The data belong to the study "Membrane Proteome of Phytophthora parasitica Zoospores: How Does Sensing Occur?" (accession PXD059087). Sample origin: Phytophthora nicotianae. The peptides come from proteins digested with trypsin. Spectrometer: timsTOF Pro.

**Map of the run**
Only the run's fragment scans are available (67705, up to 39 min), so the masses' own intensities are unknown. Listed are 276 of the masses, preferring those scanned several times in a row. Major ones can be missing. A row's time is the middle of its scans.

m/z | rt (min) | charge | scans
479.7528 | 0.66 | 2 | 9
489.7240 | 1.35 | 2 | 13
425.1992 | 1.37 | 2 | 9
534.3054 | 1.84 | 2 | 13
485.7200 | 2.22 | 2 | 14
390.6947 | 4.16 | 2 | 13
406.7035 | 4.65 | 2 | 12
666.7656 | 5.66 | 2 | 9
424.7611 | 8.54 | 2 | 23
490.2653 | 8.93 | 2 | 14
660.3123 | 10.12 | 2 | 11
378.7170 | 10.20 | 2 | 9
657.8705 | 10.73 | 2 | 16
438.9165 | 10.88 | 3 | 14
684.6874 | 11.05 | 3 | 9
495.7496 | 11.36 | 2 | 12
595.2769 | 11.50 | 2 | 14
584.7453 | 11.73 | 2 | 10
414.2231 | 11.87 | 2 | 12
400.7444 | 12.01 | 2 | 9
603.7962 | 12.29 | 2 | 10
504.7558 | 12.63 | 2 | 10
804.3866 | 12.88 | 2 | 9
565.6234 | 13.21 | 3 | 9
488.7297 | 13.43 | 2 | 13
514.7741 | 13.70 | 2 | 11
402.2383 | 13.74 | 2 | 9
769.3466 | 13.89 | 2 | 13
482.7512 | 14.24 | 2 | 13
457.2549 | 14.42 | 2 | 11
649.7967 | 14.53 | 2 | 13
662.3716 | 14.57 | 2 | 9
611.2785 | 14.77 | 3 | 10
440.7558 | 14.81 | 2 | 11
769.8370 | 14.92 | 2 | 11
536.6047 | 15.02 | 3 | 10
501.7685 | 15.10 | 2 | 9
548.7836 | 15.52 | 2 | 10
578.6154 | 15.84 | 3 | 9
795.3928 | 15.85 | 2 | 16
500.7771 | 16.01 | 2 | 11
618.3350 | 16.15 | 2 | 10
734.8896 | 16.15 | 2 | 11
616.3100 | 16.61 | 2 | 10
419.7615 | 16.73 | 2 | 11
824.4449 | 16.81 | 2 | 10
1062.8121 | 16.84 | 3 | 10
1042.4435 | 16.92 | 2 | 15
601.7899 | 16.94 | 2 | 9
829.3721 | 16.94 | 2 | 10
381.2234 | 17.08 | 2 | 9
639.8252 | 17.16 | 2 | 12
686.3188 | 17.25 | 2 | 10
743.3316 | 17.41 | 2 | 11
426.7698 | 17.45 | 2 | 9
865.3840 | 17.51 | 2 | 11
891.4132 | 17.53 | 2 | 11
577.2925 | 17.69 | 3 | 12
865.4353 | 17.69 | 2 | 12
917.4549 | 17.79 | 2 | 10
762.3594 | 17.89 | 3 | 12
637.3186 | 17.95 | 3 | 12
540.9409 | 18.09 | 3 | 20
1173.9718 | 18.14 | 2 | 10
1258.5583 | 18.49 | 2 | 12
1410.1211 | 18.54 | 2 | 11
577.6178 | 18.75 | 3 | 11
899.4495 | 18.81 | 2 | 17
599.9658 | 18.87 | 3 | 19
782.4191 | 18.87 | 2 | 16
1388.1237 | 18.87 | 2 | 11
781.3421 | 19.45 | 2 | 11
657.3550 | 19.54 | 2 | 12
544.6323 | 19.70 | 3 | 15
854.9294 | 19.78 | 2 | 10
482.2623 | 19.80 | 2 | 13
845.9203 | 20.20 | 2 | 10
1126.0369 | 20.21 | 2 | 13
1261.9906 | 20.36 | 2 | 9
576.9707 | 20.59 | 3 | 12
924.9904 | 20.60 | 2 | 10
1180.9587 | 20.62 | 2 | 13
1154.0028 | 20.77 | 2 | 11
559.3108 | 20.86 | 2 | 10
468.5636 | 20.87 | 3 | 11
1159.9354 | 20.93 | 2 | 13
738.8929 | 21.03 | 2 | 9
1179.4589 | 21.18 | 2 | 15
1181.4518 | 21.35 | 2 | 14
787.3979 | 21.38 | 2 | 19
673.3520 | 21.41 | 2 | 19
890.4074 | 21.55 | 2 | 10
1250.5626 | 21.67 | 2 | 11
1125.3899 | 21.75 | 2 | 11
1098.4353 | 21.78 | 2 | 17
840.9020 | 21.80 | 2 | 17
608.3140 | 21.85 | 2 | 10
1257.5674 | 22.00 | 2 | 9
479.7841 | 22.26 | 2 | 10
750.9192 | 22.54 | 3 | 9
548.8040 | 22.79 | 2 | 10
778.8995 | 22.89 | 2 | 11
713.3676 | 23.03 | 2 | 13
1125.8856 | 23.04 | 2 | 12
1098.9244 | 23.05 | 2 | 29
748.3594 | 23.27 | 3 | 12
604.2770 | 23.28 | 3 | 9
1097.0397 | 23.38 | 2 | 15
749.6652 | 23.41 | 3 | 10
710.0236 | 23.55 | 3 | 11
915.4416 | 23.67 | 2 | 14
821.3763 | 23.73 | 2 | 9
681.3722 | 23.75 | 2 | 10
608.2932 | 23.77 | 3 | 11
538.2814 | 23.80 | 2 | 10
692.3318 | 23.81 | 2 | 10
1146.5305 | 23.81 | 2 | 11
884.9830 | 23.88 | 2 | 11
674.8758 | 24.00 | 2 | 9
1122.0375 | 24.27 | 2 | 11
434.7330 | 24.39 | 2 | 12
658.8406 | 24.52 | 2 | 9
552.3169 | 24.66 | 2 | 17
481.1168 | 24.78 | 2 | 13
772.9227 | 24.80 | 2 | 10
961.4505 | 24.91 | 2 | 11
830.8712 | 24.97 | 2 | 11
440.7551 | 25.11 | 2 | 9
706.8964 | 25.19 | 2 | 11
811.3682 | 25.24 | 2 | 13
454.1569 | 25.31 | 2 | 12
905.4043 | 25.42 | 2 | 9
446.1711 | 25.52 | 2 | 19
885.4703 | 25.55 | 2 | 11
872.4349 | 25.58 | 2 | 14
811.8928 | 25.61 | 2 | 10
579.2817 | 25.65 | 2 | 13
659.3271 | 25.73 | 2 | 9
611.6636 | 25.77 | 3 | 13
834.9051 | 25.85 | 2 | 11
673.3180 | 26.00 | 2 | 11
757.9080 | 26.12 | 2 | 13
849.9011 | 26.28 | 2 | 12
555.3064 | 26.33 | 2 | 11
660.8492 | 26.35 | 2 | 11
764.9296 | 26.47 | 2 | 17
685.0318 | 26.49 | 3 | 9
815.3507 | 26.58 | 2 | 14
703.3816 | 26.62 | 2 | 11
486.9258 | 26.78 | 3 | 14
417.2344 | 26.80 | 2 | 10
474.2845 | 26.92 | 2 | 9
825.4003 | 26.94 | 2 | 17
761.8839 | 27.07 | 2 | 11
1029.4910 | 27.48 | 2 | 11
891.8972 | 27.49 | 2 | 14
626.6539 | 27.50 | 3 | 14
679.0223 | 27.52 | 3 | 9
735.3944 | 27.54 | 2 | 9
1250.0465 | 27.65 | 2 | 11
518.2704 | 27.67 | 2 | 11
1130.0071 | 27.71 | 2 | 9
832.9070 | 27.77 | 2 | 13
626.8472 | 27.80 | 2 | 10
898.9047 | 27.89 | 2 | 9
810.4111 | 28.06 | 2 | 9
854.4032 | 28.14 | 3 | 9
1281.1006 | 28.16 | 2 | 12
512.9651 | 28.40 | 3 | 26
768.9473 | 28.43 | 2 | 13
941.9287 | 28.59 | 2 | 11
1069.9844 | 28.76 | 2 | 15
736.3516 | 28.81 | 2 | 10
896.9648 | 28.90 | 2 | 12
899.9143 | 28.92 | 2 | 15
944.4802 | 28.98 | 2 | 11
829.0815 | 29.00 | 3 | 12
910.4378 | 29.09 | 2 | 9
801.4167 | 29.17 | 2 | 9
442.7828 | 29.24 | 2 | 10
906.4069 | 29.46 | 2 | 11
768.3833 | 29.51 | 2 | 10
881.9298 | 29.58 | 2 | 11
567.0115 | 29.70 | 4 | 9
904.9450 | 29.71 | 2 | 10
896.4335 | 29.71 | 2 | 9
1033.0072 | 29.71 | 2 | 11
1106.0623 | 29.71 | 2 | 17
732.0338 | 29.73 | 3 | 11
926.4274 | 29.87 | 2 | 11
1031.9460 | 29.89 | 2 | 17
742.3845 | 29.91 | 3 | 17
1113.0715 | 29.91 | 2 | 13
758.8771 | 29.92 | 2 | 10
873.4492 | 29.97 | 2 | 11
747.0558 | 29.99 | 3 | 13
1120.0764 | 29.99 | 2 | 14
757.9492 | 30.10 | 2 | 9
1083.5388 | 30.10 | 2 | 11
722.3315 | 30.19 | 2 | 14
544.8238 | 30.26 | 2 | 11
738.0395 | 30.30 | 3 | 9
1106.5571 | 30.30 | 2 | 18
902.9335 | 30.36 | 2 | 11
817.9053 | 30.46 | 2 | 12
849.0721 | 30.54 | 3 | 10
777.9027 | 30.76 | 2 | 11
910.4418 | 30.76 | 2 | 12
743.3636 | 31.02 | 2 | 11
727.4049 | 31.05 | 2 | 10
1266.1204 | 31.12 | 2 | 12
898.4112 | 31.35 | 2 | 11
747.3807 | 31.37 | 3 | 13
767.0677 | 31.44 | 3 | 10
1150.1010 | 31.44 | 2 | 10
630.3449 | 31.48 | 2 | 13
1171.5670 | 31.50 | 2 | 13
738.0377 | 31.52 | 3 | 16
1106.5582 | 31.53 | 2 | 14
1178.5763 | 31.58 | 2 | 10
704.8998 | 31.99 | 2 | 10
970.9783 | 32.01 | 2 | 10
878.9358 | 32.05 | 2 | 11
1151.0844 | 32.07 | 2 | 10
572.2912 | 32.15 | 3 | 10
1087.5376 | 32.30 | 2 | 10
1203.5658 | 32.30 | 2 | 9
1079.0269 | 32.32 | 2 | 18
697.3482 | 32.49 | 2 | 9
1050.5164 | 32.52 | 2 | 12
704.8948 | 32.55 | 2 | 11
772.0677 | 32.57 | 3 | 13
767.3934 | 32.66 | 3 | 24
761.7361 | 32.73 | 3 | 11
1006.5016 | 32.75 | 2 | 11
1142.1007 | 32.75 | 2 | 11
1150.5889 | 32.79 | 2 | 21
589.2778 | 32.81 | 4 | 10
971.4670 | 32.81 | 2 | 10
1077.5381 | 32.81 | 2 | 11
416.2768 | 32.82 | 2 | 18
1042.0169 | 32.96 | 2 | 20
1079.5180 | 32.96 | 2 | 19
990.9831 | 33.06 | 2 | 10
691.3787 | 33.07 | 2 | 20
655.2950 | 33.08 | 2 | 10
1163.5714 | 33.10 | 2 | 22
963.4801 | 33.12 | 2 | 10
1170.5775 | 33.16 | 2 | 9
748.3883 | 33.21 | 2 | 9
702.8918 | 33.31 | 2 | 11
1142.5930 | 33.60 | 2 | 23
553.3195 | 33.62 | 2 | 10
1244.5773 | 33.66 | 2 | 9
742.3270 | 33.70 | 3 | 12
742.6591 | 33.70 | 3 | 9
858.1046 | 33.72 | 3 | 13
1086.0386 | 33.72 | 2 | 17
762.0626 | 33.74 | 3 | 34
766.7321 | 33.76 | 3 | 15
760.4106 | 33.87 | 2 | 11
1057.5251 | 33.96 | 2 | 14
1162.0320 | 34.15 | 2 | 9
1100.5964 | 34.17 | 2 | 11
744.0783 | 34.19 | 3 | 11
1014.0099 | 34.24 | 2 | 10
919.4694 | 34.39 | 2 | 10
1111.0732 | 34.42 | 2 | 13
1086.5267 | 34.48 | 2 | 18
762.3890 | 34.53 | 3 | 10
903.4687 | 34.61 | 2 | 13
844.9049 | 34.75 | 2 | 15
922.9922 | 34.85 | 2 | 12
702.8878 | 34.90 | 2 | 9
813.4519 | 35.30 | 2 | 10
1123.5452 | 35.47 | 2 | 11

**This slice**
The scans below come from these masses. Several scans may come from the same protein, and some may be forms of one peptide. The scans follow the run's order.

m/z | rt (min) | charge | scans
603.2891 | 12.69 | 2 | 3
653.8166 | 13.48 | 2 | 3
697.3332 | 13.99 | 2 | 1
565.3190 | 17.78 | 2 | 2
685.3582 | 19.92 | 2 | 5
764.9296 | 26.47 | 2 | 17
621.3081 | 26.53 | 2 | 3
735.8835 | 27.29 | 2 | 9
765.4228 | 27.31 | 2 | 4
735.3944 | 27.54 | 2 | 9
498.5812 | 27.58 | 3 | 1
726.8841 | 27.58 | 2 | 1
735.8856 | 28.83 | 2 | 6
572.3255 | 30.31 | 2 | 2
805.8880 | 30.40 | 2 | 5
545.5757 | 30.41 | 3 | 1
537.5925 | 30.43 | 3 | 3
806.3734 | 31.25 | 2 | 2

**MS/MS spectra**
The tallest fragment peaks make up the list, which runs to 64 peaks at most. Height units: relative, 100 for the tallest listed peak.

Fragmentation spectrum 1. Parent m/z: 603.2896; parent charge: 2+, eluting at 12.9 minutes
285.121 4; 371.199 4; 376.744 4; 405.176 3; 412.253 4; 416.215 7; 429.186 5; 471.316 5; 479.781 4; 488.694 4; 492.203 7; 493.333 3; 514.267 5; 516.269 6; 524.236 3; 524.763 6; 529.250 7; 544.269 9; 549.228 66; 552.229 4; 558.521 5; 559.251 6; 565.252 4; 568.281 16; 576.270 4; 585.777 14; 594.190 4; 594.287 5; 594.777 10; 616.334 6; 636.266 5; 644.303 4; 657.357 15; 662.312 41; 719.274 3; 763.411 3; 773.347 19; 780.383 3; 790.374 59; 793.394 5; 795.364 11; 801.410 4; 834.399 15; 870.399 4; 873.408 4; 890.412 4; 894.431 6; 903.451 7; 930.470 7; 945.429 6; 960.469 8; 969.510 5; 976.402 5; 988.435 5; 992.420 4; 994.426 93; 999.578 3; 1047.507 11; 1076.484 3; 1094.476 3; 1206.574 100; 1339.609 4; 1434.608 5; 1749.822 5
Best hit: ASSGLQLGSDDR
Confidence: 99%
From: Mitochondrial-processing peptidase subunit alpha-2 (AM587_10016990, W2IFE1)
Assigned peaks: 285.121 (b4-18) | 405.176 (y3) | 412.253 (int(GLQL)) | 416.215 (b5) | 492.203 (y4) | 544.269 (b6) | 549.228 (y5) | 559.251 (y11-17^2+) | 594.287 (precursor-18^2+) | 594.777 (precursor-17^2+) | 644.303 (y6-18) | 657.357 (b7) | 662.312 (y6) | 773.347 (y7-17) | 790.374 (y7) | 801.410 (b9) | 903.451 (y8) | 960.469 (y9) | 1047.507 (y10)

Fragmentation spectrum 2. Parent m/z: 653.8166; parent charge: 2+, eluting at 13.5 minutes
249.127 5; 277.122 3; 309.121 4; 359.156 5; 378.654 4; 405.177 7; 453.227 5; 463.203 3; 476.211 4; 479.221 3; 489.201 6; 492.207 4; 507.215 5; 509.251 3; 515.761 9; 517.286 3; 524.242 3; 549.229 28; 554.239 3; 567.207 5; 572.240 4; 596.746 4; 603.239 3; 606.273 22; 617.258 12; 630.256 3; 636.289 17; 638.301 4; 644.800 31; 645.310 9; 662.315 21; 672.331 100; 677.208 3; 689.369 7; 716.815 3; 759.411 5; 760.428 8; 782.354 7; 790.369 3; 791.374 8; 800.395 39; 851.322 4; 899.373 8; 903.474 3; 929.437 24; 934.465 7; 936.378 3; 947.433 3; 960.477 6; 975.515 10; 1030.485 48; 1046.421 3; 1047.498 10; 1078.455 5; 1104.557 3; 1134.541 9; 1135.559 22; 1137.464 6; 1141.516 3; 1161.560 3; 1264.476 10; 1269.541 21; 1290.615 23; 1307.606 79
Against scan 1, this peptide measures about 101.05 Da heavier. The peaks in common include that scan's y3, y4, y5, y6, y7, y9 and y10.
Best hit: TASSGLQLGSDDR
Confidence: 99%
From: Mitochondrial-processing peptidase subunit alpha-2 (AM587_10016990, W2IFE1)
Assigned peaks: 405.177 (y3) | 492.207 (y4) | 549.229 (y5) | 662.315 (y6) | 790.369 (y7) | 960.477 (y9) | 1030.485 (y10-17) | 1047.498 (y10) | 1134.541 (y11)

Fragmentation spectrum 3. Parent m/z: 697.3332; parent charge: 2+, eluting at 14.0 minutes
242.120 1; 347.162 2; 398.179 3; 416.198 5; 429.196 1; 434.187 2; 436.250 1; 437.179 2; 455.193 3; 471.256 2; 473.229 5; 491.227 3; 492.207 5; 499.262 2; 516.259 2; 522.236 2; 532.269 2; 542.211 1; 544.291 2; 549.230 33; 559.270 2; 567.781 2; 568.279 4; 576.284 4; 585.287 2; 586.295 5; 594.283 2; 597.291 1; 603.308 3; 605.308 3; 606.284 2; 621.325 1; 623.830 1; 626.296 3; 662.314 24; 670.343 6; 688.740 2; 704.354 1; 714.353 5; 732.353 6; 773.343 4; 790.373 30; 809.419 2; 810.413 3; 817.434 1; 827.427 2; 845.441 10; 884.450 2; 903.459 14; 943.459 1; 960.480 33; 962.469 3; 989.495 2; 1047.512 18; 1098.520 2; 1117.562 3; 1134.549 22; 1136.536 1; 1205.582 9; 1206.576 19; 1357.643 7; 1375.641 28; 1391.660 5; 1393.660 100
Compared with scan 2, this peptide measures about 87.03 Da heavier. Recurring here: that scan's y4, y5, y6, y7, y9, y10 and y11.
Best hit: STASSGLQLGSDDR
Confidence: 99%
From: Mitochondrial-processing peptidase subunit alpha-2 (AM587_10016990, W2IFE1)
Assigned peaks: 347.162 (b4) | 434.187 (b5) | 492.207 (y4) | 549.230 (y5) | 567.781 (y11^2+) | 662.314 (y6) | 732.353 (b8) | 773.343 (y7-17) | 790.373 (y7) | 827.427 (b9-18) | 845.441 (b9) | 884.450 (b10-18) | 903.459 (y8) | 943.459 (y9-17) | 960.480 (y9) | 989.495 (b11) | 1047.512 (y10) | 1134.549 (y11) | 1205.582 (y12) | 1393.660 (precursor)

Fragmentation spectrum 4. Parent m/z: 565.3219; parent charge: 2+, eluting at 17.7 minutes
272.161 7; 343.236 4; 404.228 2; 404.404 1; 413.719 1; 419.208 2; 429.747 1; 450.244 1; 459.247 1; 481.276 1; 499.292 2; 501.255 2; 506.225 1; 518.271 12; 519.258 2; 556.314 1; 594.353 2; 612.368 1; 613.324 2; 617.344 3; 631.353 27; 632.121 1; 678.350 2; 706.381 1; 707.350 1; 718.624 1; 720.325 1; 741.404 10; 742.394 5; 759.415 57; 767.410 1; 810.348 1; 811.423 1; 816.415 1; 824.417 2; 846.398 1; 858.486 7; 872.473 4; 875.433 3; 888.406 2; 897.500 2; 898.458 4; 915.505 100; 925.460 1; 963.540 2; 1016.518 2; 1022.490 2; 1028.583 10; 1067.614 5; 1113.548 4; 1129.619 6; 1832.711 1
Best hit: TIGVQLNTGAR
Confidence: 99%
From: Mitochondrial-processing peptidase subunit alpha-2 (AM587_10016990, W2IFE1)
Assigned peaks: 272.161 (b3) | 404.228 (y4) | 429.747 (y8^2+) | 481.276 (b5-18) | 499.292 (b5) | 518.271 (y5) | 556.314 (precursor-18^2+) | 594.353 (b6-18) | 612.368 (b6) | 631.353 (y6) | 741.404 (y7-18) | 742.394 (y7-17) | 759.415 (y7) | 858.486 (y8) | 897.500 (y9-18) | 915.505 (y9) | 1028.583 (y10)

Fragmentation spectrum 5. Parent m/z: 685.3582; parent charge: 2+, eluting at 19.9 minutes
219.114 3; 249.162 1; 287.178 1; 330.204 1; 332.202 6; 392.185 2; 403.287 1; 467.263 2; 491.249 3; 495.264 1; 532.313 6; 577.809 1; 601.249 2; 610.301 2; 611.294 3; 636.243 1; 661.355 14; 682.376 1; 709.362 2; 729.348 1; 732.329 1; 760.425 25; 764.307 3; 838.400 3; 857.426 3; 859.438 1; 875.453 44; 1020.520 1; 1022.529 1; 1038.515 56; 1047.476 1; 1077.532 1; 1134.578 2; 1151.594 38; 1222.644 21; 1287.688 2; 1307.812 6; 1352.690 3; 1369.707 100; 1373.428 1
Best hit: FALYDVEEQKK
Confidence: 99%
From: Mitochondrial-processing peptidase subunit alpha-2 (AM587_10016990, W2IFE1)
Assigned peaks: 219.114 (b2) | 332.202 (b3) | 392.185 (int(LYD)) | 495.264 (b4) | 532.313 (y4) | 661.355 (y5) | 709.362 (b6) | 760.425 (y6) | 838.400 (b7) | 875.453 (y7) | 1038.515 (y8) | 1134.578 (y9-17) | 1151.594 (y9) | 1222.644 (y10) | 1369.707 (precursor)

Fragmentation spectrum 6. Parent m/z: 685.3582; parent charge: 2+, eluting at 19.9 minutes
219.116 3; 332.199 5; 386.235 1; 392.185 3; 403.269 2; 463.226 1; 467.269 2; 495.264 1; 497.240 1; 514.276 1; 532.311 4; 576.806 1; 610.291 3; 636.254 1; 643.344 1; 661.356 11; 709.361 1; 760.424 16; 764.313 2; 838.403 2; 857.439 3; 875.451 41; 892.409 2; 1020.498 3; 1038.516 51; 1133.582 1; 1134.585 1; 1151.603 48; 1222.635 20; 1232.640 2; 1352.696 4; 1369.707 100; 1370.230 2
Same precursor as scan 5 and at about the same time. Shared peaks include that scan's b7, y4, y5, y6, y7, y8, y9 and y10.
Best hit: FALYDVEEQKK
Confidence: 99%
From: Mitochondrial-processing peptidase subunit alpha-2 (AM587_10016990, W2IFE1)
Assigned peaks: 219.116 (b2) | 332.199 (b3) | 392.185 (int(LYD)) | 403.269 (y3) | 467.269 (a4) | 495.264 (b4) | 532.311 (y4) | 610.291 (b5) | 643.344 (y5-18) | 661.356 (y5) | 709.361 (b6) | 760.424 (y6) | 838.403 (b7) | 857.439 (y7-18) | 875.451 (y7) | 1020.498 (y8-18) | 1038.516 (y8) | 1133.582 (y9-18) | 1134.585 (y9-17) | 1151.603 (y9) | 1222.635 (y10) | 1369.707 (precursor)

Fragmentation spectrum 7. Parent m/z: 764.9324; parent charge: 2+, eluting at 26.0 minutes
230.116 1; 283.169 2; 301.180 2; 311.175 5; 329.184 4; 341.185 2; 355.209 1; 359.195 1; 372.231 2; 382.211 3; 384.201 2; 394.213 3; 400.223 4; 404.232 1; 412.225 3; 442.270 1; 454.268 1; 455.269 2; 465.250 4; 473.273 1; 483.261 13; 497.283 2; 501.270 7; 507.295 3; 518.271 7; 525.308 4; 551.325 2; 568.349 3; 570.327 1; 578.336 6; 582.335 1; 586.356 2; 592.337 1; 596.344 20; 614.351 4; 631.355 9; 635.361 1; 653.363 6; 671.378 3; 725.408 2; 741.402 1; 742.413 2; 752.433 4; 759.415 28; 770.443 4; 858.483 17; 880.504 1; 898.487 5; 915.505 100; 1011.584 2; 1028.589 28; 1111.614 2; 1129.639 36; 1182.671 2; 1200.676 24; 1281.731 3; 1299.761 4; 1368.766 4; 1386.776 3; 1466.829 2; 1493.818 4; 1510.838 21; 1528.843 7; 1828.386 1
Compared with scan 4, the neutral mass is about 399.22 Da heavier. The peaks in common include scan 4's y4, y5, y6, y7, y8, y9 and y10. Shifted by that mass: that scan's b3 to 671.378 (b8 here), b6 to 1011.584 (b11 here).
Best hit: AASVATIGVQLNTGAR
Confidence: 99%
From: Mitochondrial-processing peptidase subunit alpha-2 (AM587_10016990, W2IFE1)
Assigned peaks: 230.116 (b3) | 311.175 (b4-18) | 329.184 (b4) | 359.195 (int(SVAT)) | 382.211 (b5-18) | 400.223 (b5) | 404.232 (y4) | 473.273 (a6) | 483.261 (b6-18) | 501.270 (b6) | 518.271 (y5) | 586.356 (a7) | 596.344 (b7-18) | 614.351 (b7) | 631.355 (y6) | 653.363 (b8-18) | 671.378 (b8) | 741.402 (y7-18) | 752.433 (b9-18) | 759.415 (y7) | 770.443 (b9) | 858.483 (y8) | 915.505 (y9) | 1011.584 (b11) | 1028.589 (y10) | 1129.639 (y11) | 1182.671 (y12-18) | 1200.676 (y12) | 1281.731 (y13-18) | 1368.766 (y14-18) | 1386.776 (y14) | 1528.843 (precursor)

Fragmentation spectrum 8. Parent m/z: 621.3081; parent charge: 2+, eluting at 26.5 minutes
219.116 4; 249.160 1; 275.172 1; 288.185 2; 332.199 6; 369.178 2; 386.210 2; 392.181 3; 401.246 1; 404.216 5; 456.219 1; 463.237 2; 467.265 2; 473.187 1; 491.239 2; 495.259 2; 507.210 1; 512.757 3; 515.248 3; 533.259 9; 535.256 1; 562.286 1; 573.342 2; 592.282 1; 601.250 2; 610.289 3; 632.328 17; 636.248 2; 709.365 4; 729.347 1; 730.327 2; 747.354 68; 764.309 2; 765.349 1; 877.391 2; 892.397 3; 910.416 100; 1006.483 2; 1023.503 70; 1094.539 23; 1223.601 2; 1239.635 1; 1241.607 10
Relative to scan 5, the neutral mass is about 128.10 Da lighter. Recurring here: that scan's b2, b3, b4 and b6. Moved by the same mass: scan 5's y4 to 404.216 (y3 here), y5 to 533.259 (y4 here), y6 to 632.328 (y5 here), y7 to 747.354 (y6 here), y8 to 910.416 (y7 here).
Best hit: FALYDVEEQK
Confidence: 99%
From: Mitochondrial-processing peptidase subunit alpha-2 (AM587_10016990, W2IFE1)
Assigned peaks: 219.116 (b2) | 275.172 (y2) | 332.199 (b3) | 392.181 (int(LYD)) | 404.216 (y3) | 467.265 (a4) | 473.187 (int(DVEE)) | 495.259 (b4) | 507.210 (int(YDVE)) | 515.248 (y4-18) | 533.259 (y4) | 592.282 (b5-18) | 610.289 (b5) | 632.328 (y5) | 709.365 (b6) | 729.347 (y6-18) | 730.327 (y6-17) | 747.354 (y6) | 910.416 (y7) | 1006.483 (y8-17) | 1023.503 (y8) | 1094.539 (y9) | 1241.607 (precursor)

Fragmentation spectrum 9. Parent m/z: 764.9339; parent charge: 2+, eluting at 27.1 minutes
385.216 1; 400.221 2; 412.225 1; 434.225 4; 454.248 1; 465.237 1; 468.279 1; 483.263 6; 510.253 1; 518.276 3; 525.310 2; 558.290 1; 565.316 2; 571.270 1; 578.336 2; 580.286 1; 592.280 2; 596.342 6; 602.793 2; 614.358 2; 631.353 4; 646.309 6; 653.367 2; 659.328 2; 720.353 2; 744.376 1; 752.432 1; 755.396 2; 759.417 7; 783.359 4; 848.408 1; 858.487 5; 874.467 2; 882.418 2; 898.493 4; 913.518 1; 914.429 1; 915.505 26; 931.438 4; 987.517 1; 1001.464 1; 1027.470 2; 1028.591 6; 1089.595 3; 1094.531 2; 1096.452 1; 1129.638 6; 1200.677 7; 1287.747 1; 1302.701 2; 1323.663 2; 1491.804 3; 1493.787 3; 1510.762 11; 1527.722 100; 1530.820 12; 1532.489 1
The same precursor as scan 7. Recurring here: that scan's y5, y6, y7, y8, y9, y10, y11 and y12.
Best hit: AASVATIGVQLNTGAR
Confidence: 99%
From: Mitochondrial-processing peptidase subunit alpha-2 (AM587_10016990, W2IFE1)
Assigned peaks: 400.221 (b5) | 483.263 (b6-18) | 518.276 (y5) | 565.316 (y11^2+) | 596.342 (b7-18) | 614.358 (b7) | 631.353 (y6) | 653.367 (b8-18) | 752.432 (b9-18) | 759.417 (y7) | 858.487 (y8) | 898.493 (b10) | 915.505 (y9) | 1028.591 (y10) | 1129.638 (y11) | 1200.677 (y12)

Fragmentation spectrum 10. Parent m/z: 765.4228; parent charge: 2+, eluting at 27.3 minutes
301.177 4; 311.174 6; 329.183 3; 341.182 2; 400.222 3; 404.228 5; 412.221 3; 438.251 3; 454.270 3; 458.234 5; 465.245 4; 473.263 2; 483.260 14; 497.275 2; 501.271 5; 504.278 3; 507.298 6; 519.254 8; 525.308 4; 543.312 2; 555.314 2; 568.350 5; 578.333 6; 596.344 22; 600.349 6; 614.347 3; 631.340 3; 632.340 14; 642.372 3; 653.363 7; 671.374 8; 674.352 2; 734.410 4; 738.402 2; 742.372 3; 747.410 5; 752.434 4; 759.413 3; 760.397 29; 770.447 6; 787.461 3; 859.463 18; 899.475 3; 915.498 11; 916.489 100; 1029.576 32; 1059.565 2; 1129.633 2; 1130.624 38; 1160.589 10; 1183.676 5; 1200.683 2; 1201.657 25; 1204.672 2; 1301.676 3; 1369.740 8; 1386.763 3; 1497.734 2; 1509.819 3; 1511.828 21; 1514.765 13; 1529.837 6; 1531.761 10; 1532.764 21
Relative to scan 9, this peptide measures about 0.98 Da heavier. Shared peaks include that scan's b5 and b7. Moved by the same mass: scan 9's y5 to 519.254, y6 to 632.340, y7 to 760.397, y8 to 859.463, y9 to 916.489.
Best hit: AASVATIGVQLN(deam)TGAR
Confidence: 99%
From: Mitochondrial-processing peptidase subunit alpha-2 (AM587_10016990, W2IFE1)
Assigned peaks: 311.174 (b4-18) | 329.183 (b4) | 400.222 (b5) | 404.228 (y4) | 483.260 (b6-18) | 501.271 (b6) | 519.254 (y5) | 596.344 (b7-18) | 614.347 (b7) | 632.340 (y6) | 653.363 (b8-18) | 671.374 (b8) | 752.434 (b9-18) | 760.397 (y7) | 770.447 (b9) | 859.463 (y8) | 899.475 (y9-17) | 916.489 (y9) | 1029.576 (y10) | 1130.624 (y11) | 1201.657 (y12) | 1369.740 (y14-18) | 1529.837 (precursor)

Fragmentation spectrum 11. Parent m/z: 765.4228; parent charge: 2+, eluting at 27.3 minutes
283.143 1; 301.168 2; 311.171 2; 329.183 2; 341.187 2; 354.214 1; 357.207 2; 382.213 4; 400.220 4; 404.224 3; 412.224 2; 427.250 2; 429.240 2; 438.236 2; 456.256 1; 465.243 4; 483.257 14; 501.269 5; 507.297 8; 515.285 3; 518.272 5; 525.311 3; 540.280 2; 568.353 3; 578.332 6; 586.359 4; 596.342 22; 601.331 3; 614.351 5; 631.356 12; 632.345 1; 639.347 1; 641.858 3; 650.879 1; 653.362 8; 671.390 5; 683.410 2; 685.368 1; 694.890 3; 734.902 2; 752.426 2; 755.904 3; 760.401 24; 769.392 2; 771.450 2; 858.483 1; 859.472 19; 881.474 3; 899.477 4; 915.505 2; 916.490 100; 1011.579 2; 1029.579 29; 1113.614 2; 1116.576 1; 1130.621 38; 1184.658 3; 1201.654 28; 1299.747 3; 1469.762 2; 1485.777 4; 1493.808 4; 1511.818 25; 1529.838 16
Same precursor as scan 10 and at about the same time. A modification may sit on another residue here, which would move the fragments between the two sites. Recurring here: that scan's b7, y4, y7, y8, y9, y10, y11 and y12.
Best hit: AASVATIGVQ(deam)LNTGAR
Confidence: 99%
From: Mitochondrial-processing peptidase subunit alpha-2 (AM587_10016990, W2IFE1)
Assigned peaks: 311.171 (b4-18) | 329.183 (b4) | 382.213 (b5-18) | 400.220 (b5) | 404.224 (y4) | 483.257 (b6-18) | 501.269 (b6) | 515.285 (y10^2+) | 518.272 (y5) | 586.359 (a7) | 596.342 (b7-18) | 601.331 (y12^2+) | 614.351 (b7) | 631.356 (y6) | 641.858 (y13-18^2+) | 653.362 (b8-18) | 685.368 (y14-18^2+) | 752.426 (b9-18) | 760.401 (y7) | 859.472 (y8) | 881.474 (b10-18) | 899.477 (b10) | 916.490 (y9) | 1029.579 (y10) | 1130.621 (y11) | 1201.654 (y12) | 1529.838 (precursor)

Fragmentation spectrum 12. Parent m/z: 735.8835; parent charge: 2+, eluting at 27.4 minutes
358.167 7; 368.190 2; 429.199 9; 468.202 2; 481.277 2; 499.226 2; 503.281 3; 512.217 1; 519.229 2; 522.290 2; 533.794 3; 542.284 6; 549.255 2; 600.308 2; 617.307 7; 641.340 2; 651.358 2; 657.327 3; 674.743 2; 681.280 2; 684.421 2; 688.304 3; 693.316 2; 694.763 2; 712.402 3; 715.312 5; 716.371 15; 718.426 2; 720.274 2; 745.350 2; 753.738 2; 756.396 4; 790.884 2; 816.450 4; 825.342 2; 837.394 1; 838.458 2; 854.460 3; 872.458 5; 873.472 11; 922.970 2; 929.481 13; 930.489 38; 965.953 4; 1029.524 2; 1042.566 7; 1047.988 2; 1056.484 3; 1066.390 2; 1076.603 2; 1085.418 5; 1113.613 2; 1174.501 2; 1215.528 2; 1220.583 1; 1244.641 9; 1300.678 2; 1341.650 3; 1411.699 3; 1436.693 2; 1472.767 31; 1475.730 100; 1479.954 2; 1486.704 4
Best hit: DIEAIGGVVNAQ(deam)AGR
Confidence: 45%
Not ruled out: DIEAIGGVVN(deam)AQAGR, probability 40%
Positional isomers that this scan does not fully resolve.
From: Mitochondrial-processing peptidase subunit alpha-2 (AM587_10016990, W2IFE1)
Assigned peaks (top candidate): 358.167 (b3) | 429.199 (b4) | 542.284 (b5) | 617.307 (y6) | 716.371 (y7) | 854.460 (b9) | 872.458 (y9) | 929.481 (y10) | 1042.566 (y11) | 1113.613 (y12)

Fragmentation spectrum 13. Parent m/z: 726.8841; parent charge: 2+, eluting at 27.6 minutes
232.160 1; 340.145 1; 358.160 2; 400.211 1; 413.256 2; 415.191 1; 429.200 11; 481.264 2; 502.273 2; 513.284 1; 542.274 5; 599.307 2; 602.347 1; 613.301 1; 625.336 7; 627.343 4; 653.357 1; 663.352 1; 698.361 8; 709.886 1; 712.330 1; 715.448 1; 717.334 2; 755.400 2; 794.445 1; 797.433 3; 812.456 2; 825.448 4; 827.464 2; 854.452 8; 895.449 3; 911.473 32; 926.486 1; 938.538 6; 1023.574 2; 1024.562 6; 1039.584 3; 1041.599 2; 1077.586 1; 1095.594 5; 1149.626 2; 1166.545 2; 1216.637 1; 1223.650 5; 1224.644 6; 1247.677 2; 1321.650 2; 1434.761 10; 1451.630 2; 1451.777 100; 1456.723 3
Best hit: DIEAIGGVVN(-nh3)AQAGR
Confidence: 70%
From: Mitochondrial-processing peptidase subunit alpha-2 (AM587_10016990, W2IFE1), if the peptide is right
Assigned peaks: 340.145 (b3-18) | 358.160 (b3) | 429.200 (b4) | 502.273 (y5) | 542.274 (b5) | 599.307 (b6) | 698.361 (y7) | 755.400 (b8) | 797.433 (y8) | 854.452 (b9) | 911.473 (y10) | 1024.562 (y11) | 1095.594 (y12) | 1224.644 (y13)

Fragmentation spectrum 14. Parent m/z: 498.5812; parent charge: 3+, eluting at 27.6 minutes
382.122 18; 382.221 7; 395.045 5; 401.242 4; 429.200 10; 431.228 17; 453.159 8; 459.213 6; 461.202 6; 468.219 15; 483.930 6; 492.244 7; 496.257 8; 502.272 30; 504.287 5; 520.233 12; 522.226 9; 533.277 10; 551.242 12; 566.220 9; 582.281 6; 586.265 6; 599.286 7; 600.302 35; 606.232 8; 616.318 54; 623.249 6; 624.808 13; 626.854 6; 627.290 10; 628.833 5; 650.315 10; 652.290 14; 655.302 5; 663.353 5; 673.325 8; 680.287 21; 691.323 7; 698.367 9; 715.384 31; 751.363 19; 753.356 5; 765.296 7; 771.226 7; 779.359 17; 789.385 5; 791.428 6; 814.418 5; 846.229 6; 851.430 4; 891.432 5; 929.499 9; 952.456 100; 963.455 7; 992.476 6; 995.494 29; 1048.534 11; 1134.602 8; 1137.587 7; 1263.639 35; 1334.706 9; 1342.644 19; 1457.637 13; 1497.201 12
Best hit: DIEAIGGVVNAQAGR plus an aluminium ion in place of three protons (+23.958 Da), site not determined
Confidence: 90%
From: Mitochondrial-processing peptidase subunit alpha-2 (AM587_10016990, W2IFE1)
Assigned peaks: 382.122 (b3) | 431.228 (y4) | 453.159 (b4) | 502.272 (y5) | 599.286 (y6-17) | 616.318 (y6) | 652.290 (a7) | 680.287 (b7) | 698.367 (y7-17) | 715.384 (y7) | 751.363 (a8) | 779.359 (b8) | 992.476 (b10)

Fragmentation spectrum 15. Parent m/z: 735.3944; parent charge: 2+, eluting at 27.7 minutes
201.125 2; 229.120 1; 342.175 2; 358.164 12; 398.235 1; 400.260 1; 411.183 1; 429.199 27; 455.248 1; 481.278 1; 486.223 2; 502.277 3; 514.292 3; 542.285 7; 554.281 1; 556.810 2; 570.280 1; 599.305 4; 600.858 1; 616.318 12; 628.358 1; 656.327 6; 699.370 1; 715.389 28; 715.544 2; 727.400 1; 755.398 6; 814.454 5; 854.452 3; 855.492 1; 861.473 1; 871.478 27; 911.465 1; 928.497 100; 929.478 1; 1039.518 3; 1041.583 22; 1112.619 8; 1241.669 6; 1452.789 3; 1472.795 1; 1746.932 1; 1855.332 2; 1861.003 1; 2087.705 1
Relative to scan 14, this peptide measures about 23.95 Da lighter. Shared peaks include that scan's y5, y6 and y7. Moved by the same mass: that scan's b7 to 656.327, b8 to 755.398.
Best hit: DIEAIGGVVNAQAGR
Confidence: 99%
From: Mitochondrial-processing peptidase subunit alpha-2 (AM587_10016990, W2IFE1)
Assigned peaks: 201.125 (a2) | 229.120 (b2) | 358.164 (b3) | 411.183 (b4-18) | 429.199 (b4) | 502.277 (y5) | 514.292 (a5) | 542.285 (b5) | 556.810 (y12^2+) | 599.305 (b6) | 616.318 (y6) | 656.327 (b7) | 715.389 (y7) | 727.400 (a8) | 755.398 (b8) | 814.454 (y8) | 871.478 (y9) | 911.465 (y10-17) | 928.497 (y10) | 1041.583 (y11) | 1112.619 (y12) | 1241.669 (y13)

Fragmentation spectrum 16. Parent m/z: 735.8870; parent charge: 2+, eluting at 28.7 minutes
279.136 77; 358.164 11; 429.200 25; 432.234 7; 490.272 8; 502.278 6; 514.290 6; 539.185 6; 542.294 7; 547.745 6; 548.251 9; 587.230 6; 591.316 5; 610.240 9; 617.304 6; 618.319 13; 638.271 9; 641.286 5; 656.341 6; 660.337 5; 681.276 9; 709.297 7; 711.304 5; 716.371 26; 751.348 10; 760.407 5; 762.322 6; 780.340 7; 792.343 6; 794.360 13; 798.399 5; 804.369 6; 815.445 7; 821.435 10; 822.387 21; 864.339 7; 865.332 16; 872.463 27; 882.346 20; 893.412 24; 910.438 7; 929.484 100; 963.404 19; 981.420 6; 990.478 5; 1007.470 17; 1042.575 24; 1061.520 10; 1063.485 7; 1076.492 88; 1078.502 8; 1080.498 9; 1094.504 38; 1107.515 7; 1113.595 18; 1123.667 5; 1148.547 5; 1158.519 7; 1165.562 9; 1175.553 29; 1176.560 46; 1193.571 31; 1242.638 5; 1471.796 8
Against scan 15, the neutral mass is about 0.99 Da heavier. Shared peaks include that scan's b3, b4, b5, b7 and y5. Moved by the same mass: scan 15's y6 to 617.304, y7 to 716.371, y8 to 815.445, y9 to 872.463, y10 to 929.484.
Best hit: DIEAIGGVVN(deam)AQAGR
Confidence: 95%
Not ruled out: DIEAIGGVVNAQ(deam)AGR, probability 5%
Positional isomers that this scan does not fully resolve.
From: Mitochondrial-processing peptidase subunit alpha-2 (AM587_10016990, W2IFE1)
Assigned peaks (top candidate): 358.164 (b3) | 429.200 (b4) | 502.278 (y5) | 514.290 (a5) | 542.294 (b5) | 617.304 (y6) | 656.341 (b7) | 716.371 (y7) | 798.399 (y8-17) | 815.445 (y8) | 872.463 (y9) | 929.484 (y10) | 1042.575 (y11) | 1113.595 (y12) | 1242.638 (y13)

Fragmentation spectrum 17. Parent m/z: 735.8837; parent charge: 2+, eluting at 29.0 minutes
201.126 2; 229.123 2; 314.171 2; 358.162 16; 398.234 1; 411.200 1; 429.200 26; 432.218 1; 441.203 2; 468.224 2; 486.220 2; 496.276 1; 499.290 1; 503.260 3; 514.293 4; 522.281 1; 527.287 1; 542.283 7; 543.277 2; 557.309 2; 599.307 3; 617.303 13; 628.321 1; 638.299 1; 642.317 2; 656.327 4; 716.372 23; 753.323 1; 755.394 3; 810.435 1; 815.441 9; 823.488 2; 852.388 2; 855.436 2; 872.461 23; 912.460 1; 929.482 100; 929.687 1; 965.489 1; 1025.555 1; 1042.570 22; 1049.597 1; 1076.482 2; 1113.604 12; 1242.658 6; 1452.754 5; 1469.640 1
The same precursor as scan 16 and at about the same time. A modification may sit on another residue here, which would move the fragments between the two sites. Recurring here: that scan's y6, y7, y8, y9, y10, y11, y12 and y13.
Best hit: DIEAIGGVVNAQ(deam)AGR
Confidence: 95%
From: Mitochondrial-processing peptidase subunit alpha-2 (AM587_10016990, W2IFE1)
Assigned peaks: 201.126 (a2) | 314.171 (int(IEA)) | 358.162 (b3) | 429.200 (b4) | 432.218 (y4) | 503.260 (y5) | 514.293 (a5) | 542.283 (b5) | 557.309 (y12^2+) | 599.307 (b6) | 617.303 (y6) | 656.327 (b7) | 716.372 (y7) | 755.394 (b8) | 815.441 (y8) | 855.436 (y9-17) | 872.461 (y9) | 912.460 (y10-17) | 929.482 (y10) | 1042.570 (y11) | 1113.604 (y12) | 1242.658 (y13)

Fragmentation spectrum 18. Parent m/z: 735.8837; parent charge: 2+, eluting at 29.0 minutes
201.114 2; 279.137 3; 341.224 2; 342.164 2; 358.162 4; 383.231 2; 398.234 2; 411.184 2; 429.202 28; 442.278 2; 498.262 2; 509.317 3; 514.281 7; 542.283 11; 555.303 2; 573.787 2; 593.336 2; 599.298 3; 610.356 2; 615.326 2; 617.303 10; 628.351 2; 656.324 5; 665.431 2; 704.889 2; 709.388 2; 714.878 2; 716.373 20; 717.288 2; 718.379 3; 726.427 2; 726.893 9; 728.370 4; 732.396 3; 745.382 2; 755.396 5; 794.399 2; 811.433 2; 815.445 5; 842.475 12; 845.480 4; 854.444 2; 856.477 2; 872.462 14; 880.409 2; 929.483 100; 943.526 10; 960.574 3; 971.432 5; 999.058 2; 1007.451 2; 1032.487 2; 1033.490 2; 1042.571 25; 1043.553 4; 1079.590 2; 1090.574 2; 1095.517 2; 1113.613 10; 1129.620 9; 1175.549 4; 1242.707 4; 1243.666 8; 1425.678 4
Same precursor as scan 17 and at about the same time. The peaks in common include scan 17's b8, y6, y7, y8, y9, y10, y11 and y12.
Best hit: DIEAIGGVVNAQ(deam)AGR
Confidence: 55%
Not ruled out: DIEAIGGVVN(deam)AQAGR, probability 40%
Positional isomers that this scan does not fully resolve.
From: Mitochondrial-processing peptidase subunit alpha-2 (AM587_10016990, W2IFE1)
Assigned peaks (top candidate): 358.162 (b3) | 411.184 (b4-18) | 429.202 (b4) | 542.283 (b5) | 599.298 (b6) | 617.303 (y6) | 656.324 (b7) | 716.373 (y7) | 755.396 (b8) | 815.445 (y8) | 872.462 (y9) | 929.483 (y10) | 1042.571 (y11) | 1113.613 (y12)

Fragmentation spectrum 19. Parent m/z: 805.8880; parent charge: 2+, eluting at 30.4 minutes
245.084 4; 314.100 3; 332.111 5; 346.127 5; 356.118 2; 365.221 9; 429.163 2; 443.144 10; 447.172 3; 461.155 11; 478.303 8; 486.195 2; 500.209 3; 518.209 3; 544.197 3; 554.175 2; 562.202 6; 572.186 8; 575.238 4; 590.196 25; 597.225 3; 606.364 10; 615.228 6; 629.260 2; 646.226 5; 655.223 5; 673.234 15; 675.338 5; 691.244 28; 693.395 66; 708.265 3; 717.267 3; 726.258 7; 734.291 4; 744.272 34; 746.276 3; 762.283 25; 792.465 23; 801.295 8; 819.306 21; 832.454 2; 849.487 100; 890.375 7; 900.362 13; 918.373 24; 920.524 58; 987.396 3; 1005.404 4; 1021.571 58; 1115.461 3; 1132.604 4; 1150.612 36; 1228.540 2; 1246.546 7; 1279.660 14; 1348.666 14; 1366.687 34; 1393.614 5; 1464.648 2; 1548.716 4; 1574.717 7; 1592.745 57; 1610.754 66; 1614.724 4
Best hit: DESEETAGVSQLFAK
Confidence: 99%
From: Mitochondrial-processing peptidase subunit alpha-2 (AM587_10016990, W2IFE1)
Assigned peaks: 314.100 (b3-18) | 332.111 (b3) | 346.127 (int(ESE)) | 365.221 (y3) | 443.144 (b4-18) | 447.172 (int(SEET)) | 461.155 (b4) | 478.303 (y4) | 562.202 (a5) | 572.186 (b5-18) | 590.196 (b5) | 606.364 (y5) | 673.234 (b6-18) | 675.338 (y13-17^2+) | 691.244 (b6) | 693.395 (y6) | 734.291 (a7) | 744.272 (b7-18) | 762.283 (b7) | 792.465 (y7) | 801.295 (b8-18) | 819.306 (b8) | 832.454 (y8-17) | 849.487 (y8) | 890.375 (a9) | 900.362 (b9-18) | 918.373 (b9) | 920.524 (y9) | 987.396 (b10-18) | 1005.404 (b10) | 1021.571 (y10) | 1115.461 (b11-18) | 1132.604 (y11-18) | 1150.612 (y11) | 1228.540 (b12-18) | 1246.546 (b12) | 1279.660 (y12) | 1348.666 (y13-18) | 1366.687 (y13) | 1393.614 (b13) | 1464.648 (b14) | 1610.754 (precursor)

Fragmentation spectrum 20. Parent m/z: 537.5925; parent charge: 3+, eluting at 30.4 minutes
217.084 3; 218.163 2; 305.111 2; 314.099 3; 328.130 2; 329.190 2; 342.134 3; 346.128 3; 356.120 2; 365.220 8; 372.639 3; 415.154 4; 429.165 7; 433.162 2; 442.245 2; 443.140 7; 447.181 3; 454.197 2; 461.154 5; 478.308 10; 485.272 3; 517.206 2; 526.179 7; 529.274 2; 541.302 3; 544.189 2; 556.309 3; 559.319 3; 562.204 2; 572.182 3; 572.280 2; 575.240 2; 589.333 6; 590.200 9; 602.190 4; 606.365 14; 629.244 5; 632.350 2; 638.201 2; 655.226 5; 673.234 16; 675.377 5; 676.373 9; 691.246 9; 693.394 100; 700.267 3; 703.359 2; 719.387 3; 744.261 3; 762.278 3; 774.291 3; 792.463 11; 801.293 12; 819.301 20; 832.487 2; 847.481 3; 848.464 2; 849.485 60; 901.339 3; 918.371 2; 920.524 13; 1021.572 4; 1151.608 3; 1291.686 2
Same neutral mass as scan 19, in a different charge state and at about the same time. Shared peaks include that scan's y3, y4, y5, y6, y7, y8, y9 and y10.
Best hit: DESEETAGVSQLFAK
Confidence: 99%
From: Mitochondrial-processing peptidase subunit alpha-2 (AM587_10016990, W2IFE1)
Assigned peaks: 217.084 (a2) | 314.099 (b3-18) | 346.128 (int(ESE)) | 365.220 (y3) | 443.140 (b4-18) | 461.154 (b4) | 478.308 (y4) | 562.204 (a5) | 572.182 (b5-18) | 589.333 (y5-17) | 590.200 (b5) | 606.365 (y5) | 673.234 (b6-18) | 675.377 (y6-18) | 676.373 (y6-17) | 691.246 (b6) | 693.394 (y6) | 744.261 (b7-18) | 762.278 (b7) | 792.463 (y7) | 801.293 (b8-18) | 819.301 (b8) | 849.485 (y8) | 918.371 (b9) | 920.524 (y9) | 1021.572 (y10)

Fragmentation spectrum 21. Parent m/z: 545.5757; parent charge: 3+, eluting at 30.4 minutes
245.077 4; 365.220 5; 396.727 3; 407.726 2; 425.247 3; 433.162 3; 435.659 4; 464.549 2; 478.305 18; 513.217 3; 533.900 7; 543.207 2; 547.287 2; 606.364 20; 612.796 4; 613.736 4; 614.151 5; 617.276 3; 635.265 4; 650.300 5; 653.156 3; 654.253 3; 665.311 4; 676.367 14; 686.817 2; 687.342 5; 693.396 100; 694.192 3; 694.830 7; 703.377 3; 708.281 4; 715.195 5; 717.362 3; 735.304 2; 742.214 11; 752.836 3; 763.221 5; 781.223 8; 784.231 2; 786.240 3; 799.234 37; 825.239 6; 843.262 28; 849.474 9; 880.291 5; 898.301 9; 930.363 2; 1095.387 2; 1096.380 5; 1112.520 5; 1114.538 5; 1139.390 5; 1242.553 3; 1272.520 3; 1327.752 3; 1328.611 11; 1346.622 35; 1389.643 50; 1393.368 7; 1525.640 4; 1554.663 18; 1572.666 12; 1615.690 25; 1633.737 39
Compared with scan 19, the neutral mass is about 23.94 Da heavier. Recurring here: scan 19's y3, y4, y5 and y6. Moved by the same mass: that scan's b5 to 614.151, b7 to 786.240, b8 to 843.262.
Best hit: DESEETAGVSQLFAK and an aluminium ion in place of three protons (+23.958 Da), position not fixed by the fragments
Confidence: 90%
From: Mitochondrial-processing peptidase subunit alpha-2 (AM587_10016990, W2IFE1)
Assigned peaks: 245.077 (b2) | 365.220 (y3) | 425.247 (y8^2+) | 478.305 (y4) | 606.364 (y5) | 614.151 (b5) | 676.367 (y6-17) | 686.817 (y13-18^2+) | 693.396 (y6) | 786.240 (b7) | 843.262 (b8)

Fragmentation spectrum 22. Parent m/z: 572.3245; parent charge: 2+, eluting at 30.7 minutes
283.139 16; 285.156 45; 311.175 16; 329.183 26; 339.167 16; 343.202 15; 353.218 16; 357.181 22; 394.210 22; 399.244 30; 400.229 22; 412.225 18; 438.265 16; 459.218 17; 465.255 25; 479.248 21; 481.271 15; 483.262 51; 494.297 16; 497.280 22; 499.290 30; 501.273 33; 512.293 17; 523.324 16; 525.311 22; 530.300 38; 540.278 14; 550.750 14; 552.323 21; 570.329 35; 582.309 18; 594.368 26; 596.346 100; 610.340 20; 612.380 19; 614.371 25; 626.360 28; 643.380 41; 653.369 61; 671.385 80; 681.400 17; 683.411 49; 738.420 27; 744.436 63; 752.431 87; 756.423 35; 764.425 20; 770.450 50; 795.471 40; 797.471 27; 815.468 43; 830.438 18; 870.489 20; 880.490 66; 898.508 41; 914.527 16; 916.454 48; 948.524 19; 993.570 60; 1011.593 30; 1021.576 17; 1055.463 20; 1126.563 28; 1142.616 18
Relative to scan 7, the neutral mass is about 385.22 Da lighter. Shared peaks include scan 7's b4, b5, b6, b8, b9 and b11. Shifted by that mass: scan 7's y9 to 530.300 (y5 here), y10 to 643.380 (y6 here), y11 to 744.436 (y7 here), y12 to 815.468 (y8 here).
Best hit: AASVATIGVQLN
Confidence: 99%
From: Mitochondrial-processing peptidase subunit alpha-2 (AM587_10016990, W2IFE1)
Assigned peaks: 285.156 (int(GVQ)) | 311.175 (b4-18) | 329.183 (b4) | 343.202 (int(ATIG)) | 357.181 (y3-17) | 400.229 (b5) | 483.262 (b6-18) | 501.273 (b6) | 530.300 (y5) | 596.346 (b7-18) | 626.360 (y6-17) | 643.380 (y6) | 653.369 (b8-18) | 671.385 (b8) | 744.436 (y7) | 752.431 (b9-18) | 770.450 (b9) | 797.471 (y8-18) | 815.468 (y8) | 880.490 (b10-18) | 898.508 (b10) | 914.527 (y9) | 993.570 (b11-18) | 1011.593 (b11)

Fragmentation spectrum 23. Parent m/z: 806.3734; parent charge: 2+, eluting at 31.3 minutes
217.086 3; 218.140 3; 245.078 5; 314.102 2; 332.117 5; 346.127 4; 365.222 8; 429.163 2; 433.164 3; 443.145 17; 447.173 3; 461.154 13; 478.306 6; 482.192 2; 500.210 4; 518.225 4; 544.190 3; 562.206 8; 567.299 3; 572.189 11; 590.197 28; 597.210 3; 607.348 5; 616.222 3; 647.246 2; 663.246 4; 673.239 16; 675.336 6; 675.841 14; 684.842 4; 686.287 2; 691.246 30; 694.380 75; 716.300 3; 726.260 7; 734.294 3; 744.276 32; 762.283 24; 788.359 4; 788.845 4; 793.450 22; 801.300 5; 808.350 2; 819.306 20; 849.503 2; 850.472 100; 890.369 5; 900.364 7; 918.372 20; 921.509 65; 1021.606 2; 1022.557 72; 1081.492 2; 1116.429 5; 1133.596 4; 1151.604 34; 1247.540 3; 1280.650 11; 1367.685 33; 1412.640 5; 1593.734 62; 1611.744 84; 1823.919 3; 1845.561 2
Against scan 19, the neutral mass is about 0.97 Da heavier. The peaks in common include scan 19's b4, b5, b6, b7, b8, b9, y3 and y4. Shifted by that mass: scan 19's b12 to 1247.540, y5 to 607.348, y6 to 694.380, y7 to 793.450, y8 to 850.472.
Best hit: DESEETAGVSQ(deam)LFAK
Confidence: 99%
From: Mitochondrial-processing peptidase subunit alpha-2 (AM587_10016990, W2IFE1)
Assigned peaks: 217.086 (a2) | 245.078 (b2) | 314.102 (b3-18) | 346.127 (int(ESE)) | 365.222 (y3) | 443.145 (b4-18) | 447.173 (int(SEET)) | 461.154 (b4) | 478.306 (y4) | 562.206 (a5) | 567.299 (y11-18^2+) | 572.189 (b5-18) | 590.197 (b5) | 607.348 (y5) | 663.246 (a6) | 673.239 (b6-18) | 675.336 (y13-18^2+) | 691.246 (b6) | 694.380 (y6) | 744.276 (b7-18) | 762.283 (b7) | 793.450 (y7) | 801.300 (b8-18) | 819.306 (b8) | 850.472 (y8) | 900.364 (b9-18) | 918.372 (b9) | 921.509 (y9) | 1022.557 (y10) | 1116.429 (b11-18) | 1133.596 (y11-18) | 1151.604 (y11) | 1247.540 (b12) | 1280.650 (y12) | 1367.685 (y13) | 1611.744 (precursor)

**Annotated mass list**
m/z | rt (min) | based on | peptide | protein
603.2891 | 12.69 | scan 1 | ASSGLQLGSDDR | Mitochondrial-processing peptidase subunit alpha-2 (W2IFE1)
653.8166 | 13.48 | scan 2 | TASSGLQLGSDDR | Mitochondrial-processing peptidase subunit alpha-2 (W2IFE1)
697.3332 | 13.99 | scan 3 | STASSGLQLGSDDR | Mitochondrial-processing peptidase subunit alpha-2 (W2IFE1)
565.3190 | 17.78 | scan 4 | TIGVQLNTGAR | Mitochondrial-processing peptidase subunit alpha-2 (W2IFE1)
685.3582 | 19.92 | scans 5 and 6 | FALYDVEEQKK | Mitochondrial-processing peptidase subunit alpha-2 (W2IFE1)
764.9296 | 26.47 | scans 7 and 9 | AASVATIGVQLNTGAR | Mitochondrial-processing peptidase subunit alpha-2 (W2IFE1)
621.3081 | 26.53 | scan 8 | FALYDVEEQK | Mitochondrial-processing peptidase subunit alpha-2 (W2IFE1)
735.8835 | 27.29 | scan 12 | DIEAIGGVVNAQ(deam)AGR (site uncertain) | Mitochondrial-processing peptidase subunit alpha-2 (W2IFE1)
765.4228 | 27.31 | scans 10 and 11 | AASVATIGVQLN(deam)TGAR | Mitochondrial-processing peptidase subunit alpha-2 (W2IFE1)
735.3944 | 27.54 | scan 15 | DIEAIGGVVNAQAGR | Mitochondrial-processing peptidase subunit alpha-2 (W2IFE1)
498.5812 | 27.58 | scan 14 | DIEAIGGVVNAQAGR, carrying an aluminium ion in place of three protons (+23.958 Da) at an undetermined site | Mitochondrial-processing peptidase subunit alpha-2 (W2IFE1)
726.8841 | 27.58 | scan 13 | DIEAIGGVVN(-nh3)AQAGR (uncertain) | Mitochondrial-processing peptidase subunit alpha-2 (W2IFE1), if the peptide is right
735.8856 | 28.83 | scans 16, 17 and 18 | DIEAIGGVVNAQ(deam)AGR | Mitochondrial-processing peptidase subunit alpha-2 (W2IFE1)
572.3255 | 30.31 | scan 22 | AASVATIGVQLN | Mitochondrial-processing peptidase subunit alpha-2 (W2IFE1)
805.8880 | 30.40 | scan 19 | DESEETAGVSQLFAK | Mitochondrial-processing peptidase subunit alpha-2 (W2IFE1)
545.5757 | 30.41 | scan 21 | DESEETAGVSQLFAK with an aluminium ion in place of three protons (+23.958 Da) (unlocalised) | Mitochondrial-processing peptidase subunit alpha-2 (W2IFE1)
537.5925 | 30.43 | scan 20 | DESEETAGVSQLFAK | Mitochondrial-processing peptidase subunit alpha-2 (W2IFE1)
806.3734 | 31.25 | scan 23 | DESEETAGVSQ(deam)LFAK | Mitochondrial-processing peptidase subunit alpha-2 (W2IFE1)

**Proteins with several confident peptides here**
- Scans 1, 2, 3, 4, 5, 6, 7, 8, 9, 10, 11, 12, 14, 15, 16, 17, 18, 19, 20, 21, 22 and 23: 10 peptides of Mitochondrial-processing peptidase subunit alpha-2 (AM587_10016990, W2IFE1). These scans cover residues 52-96, 113-127 and 157-167 of its 447 residues. Scan 13 may belong here too.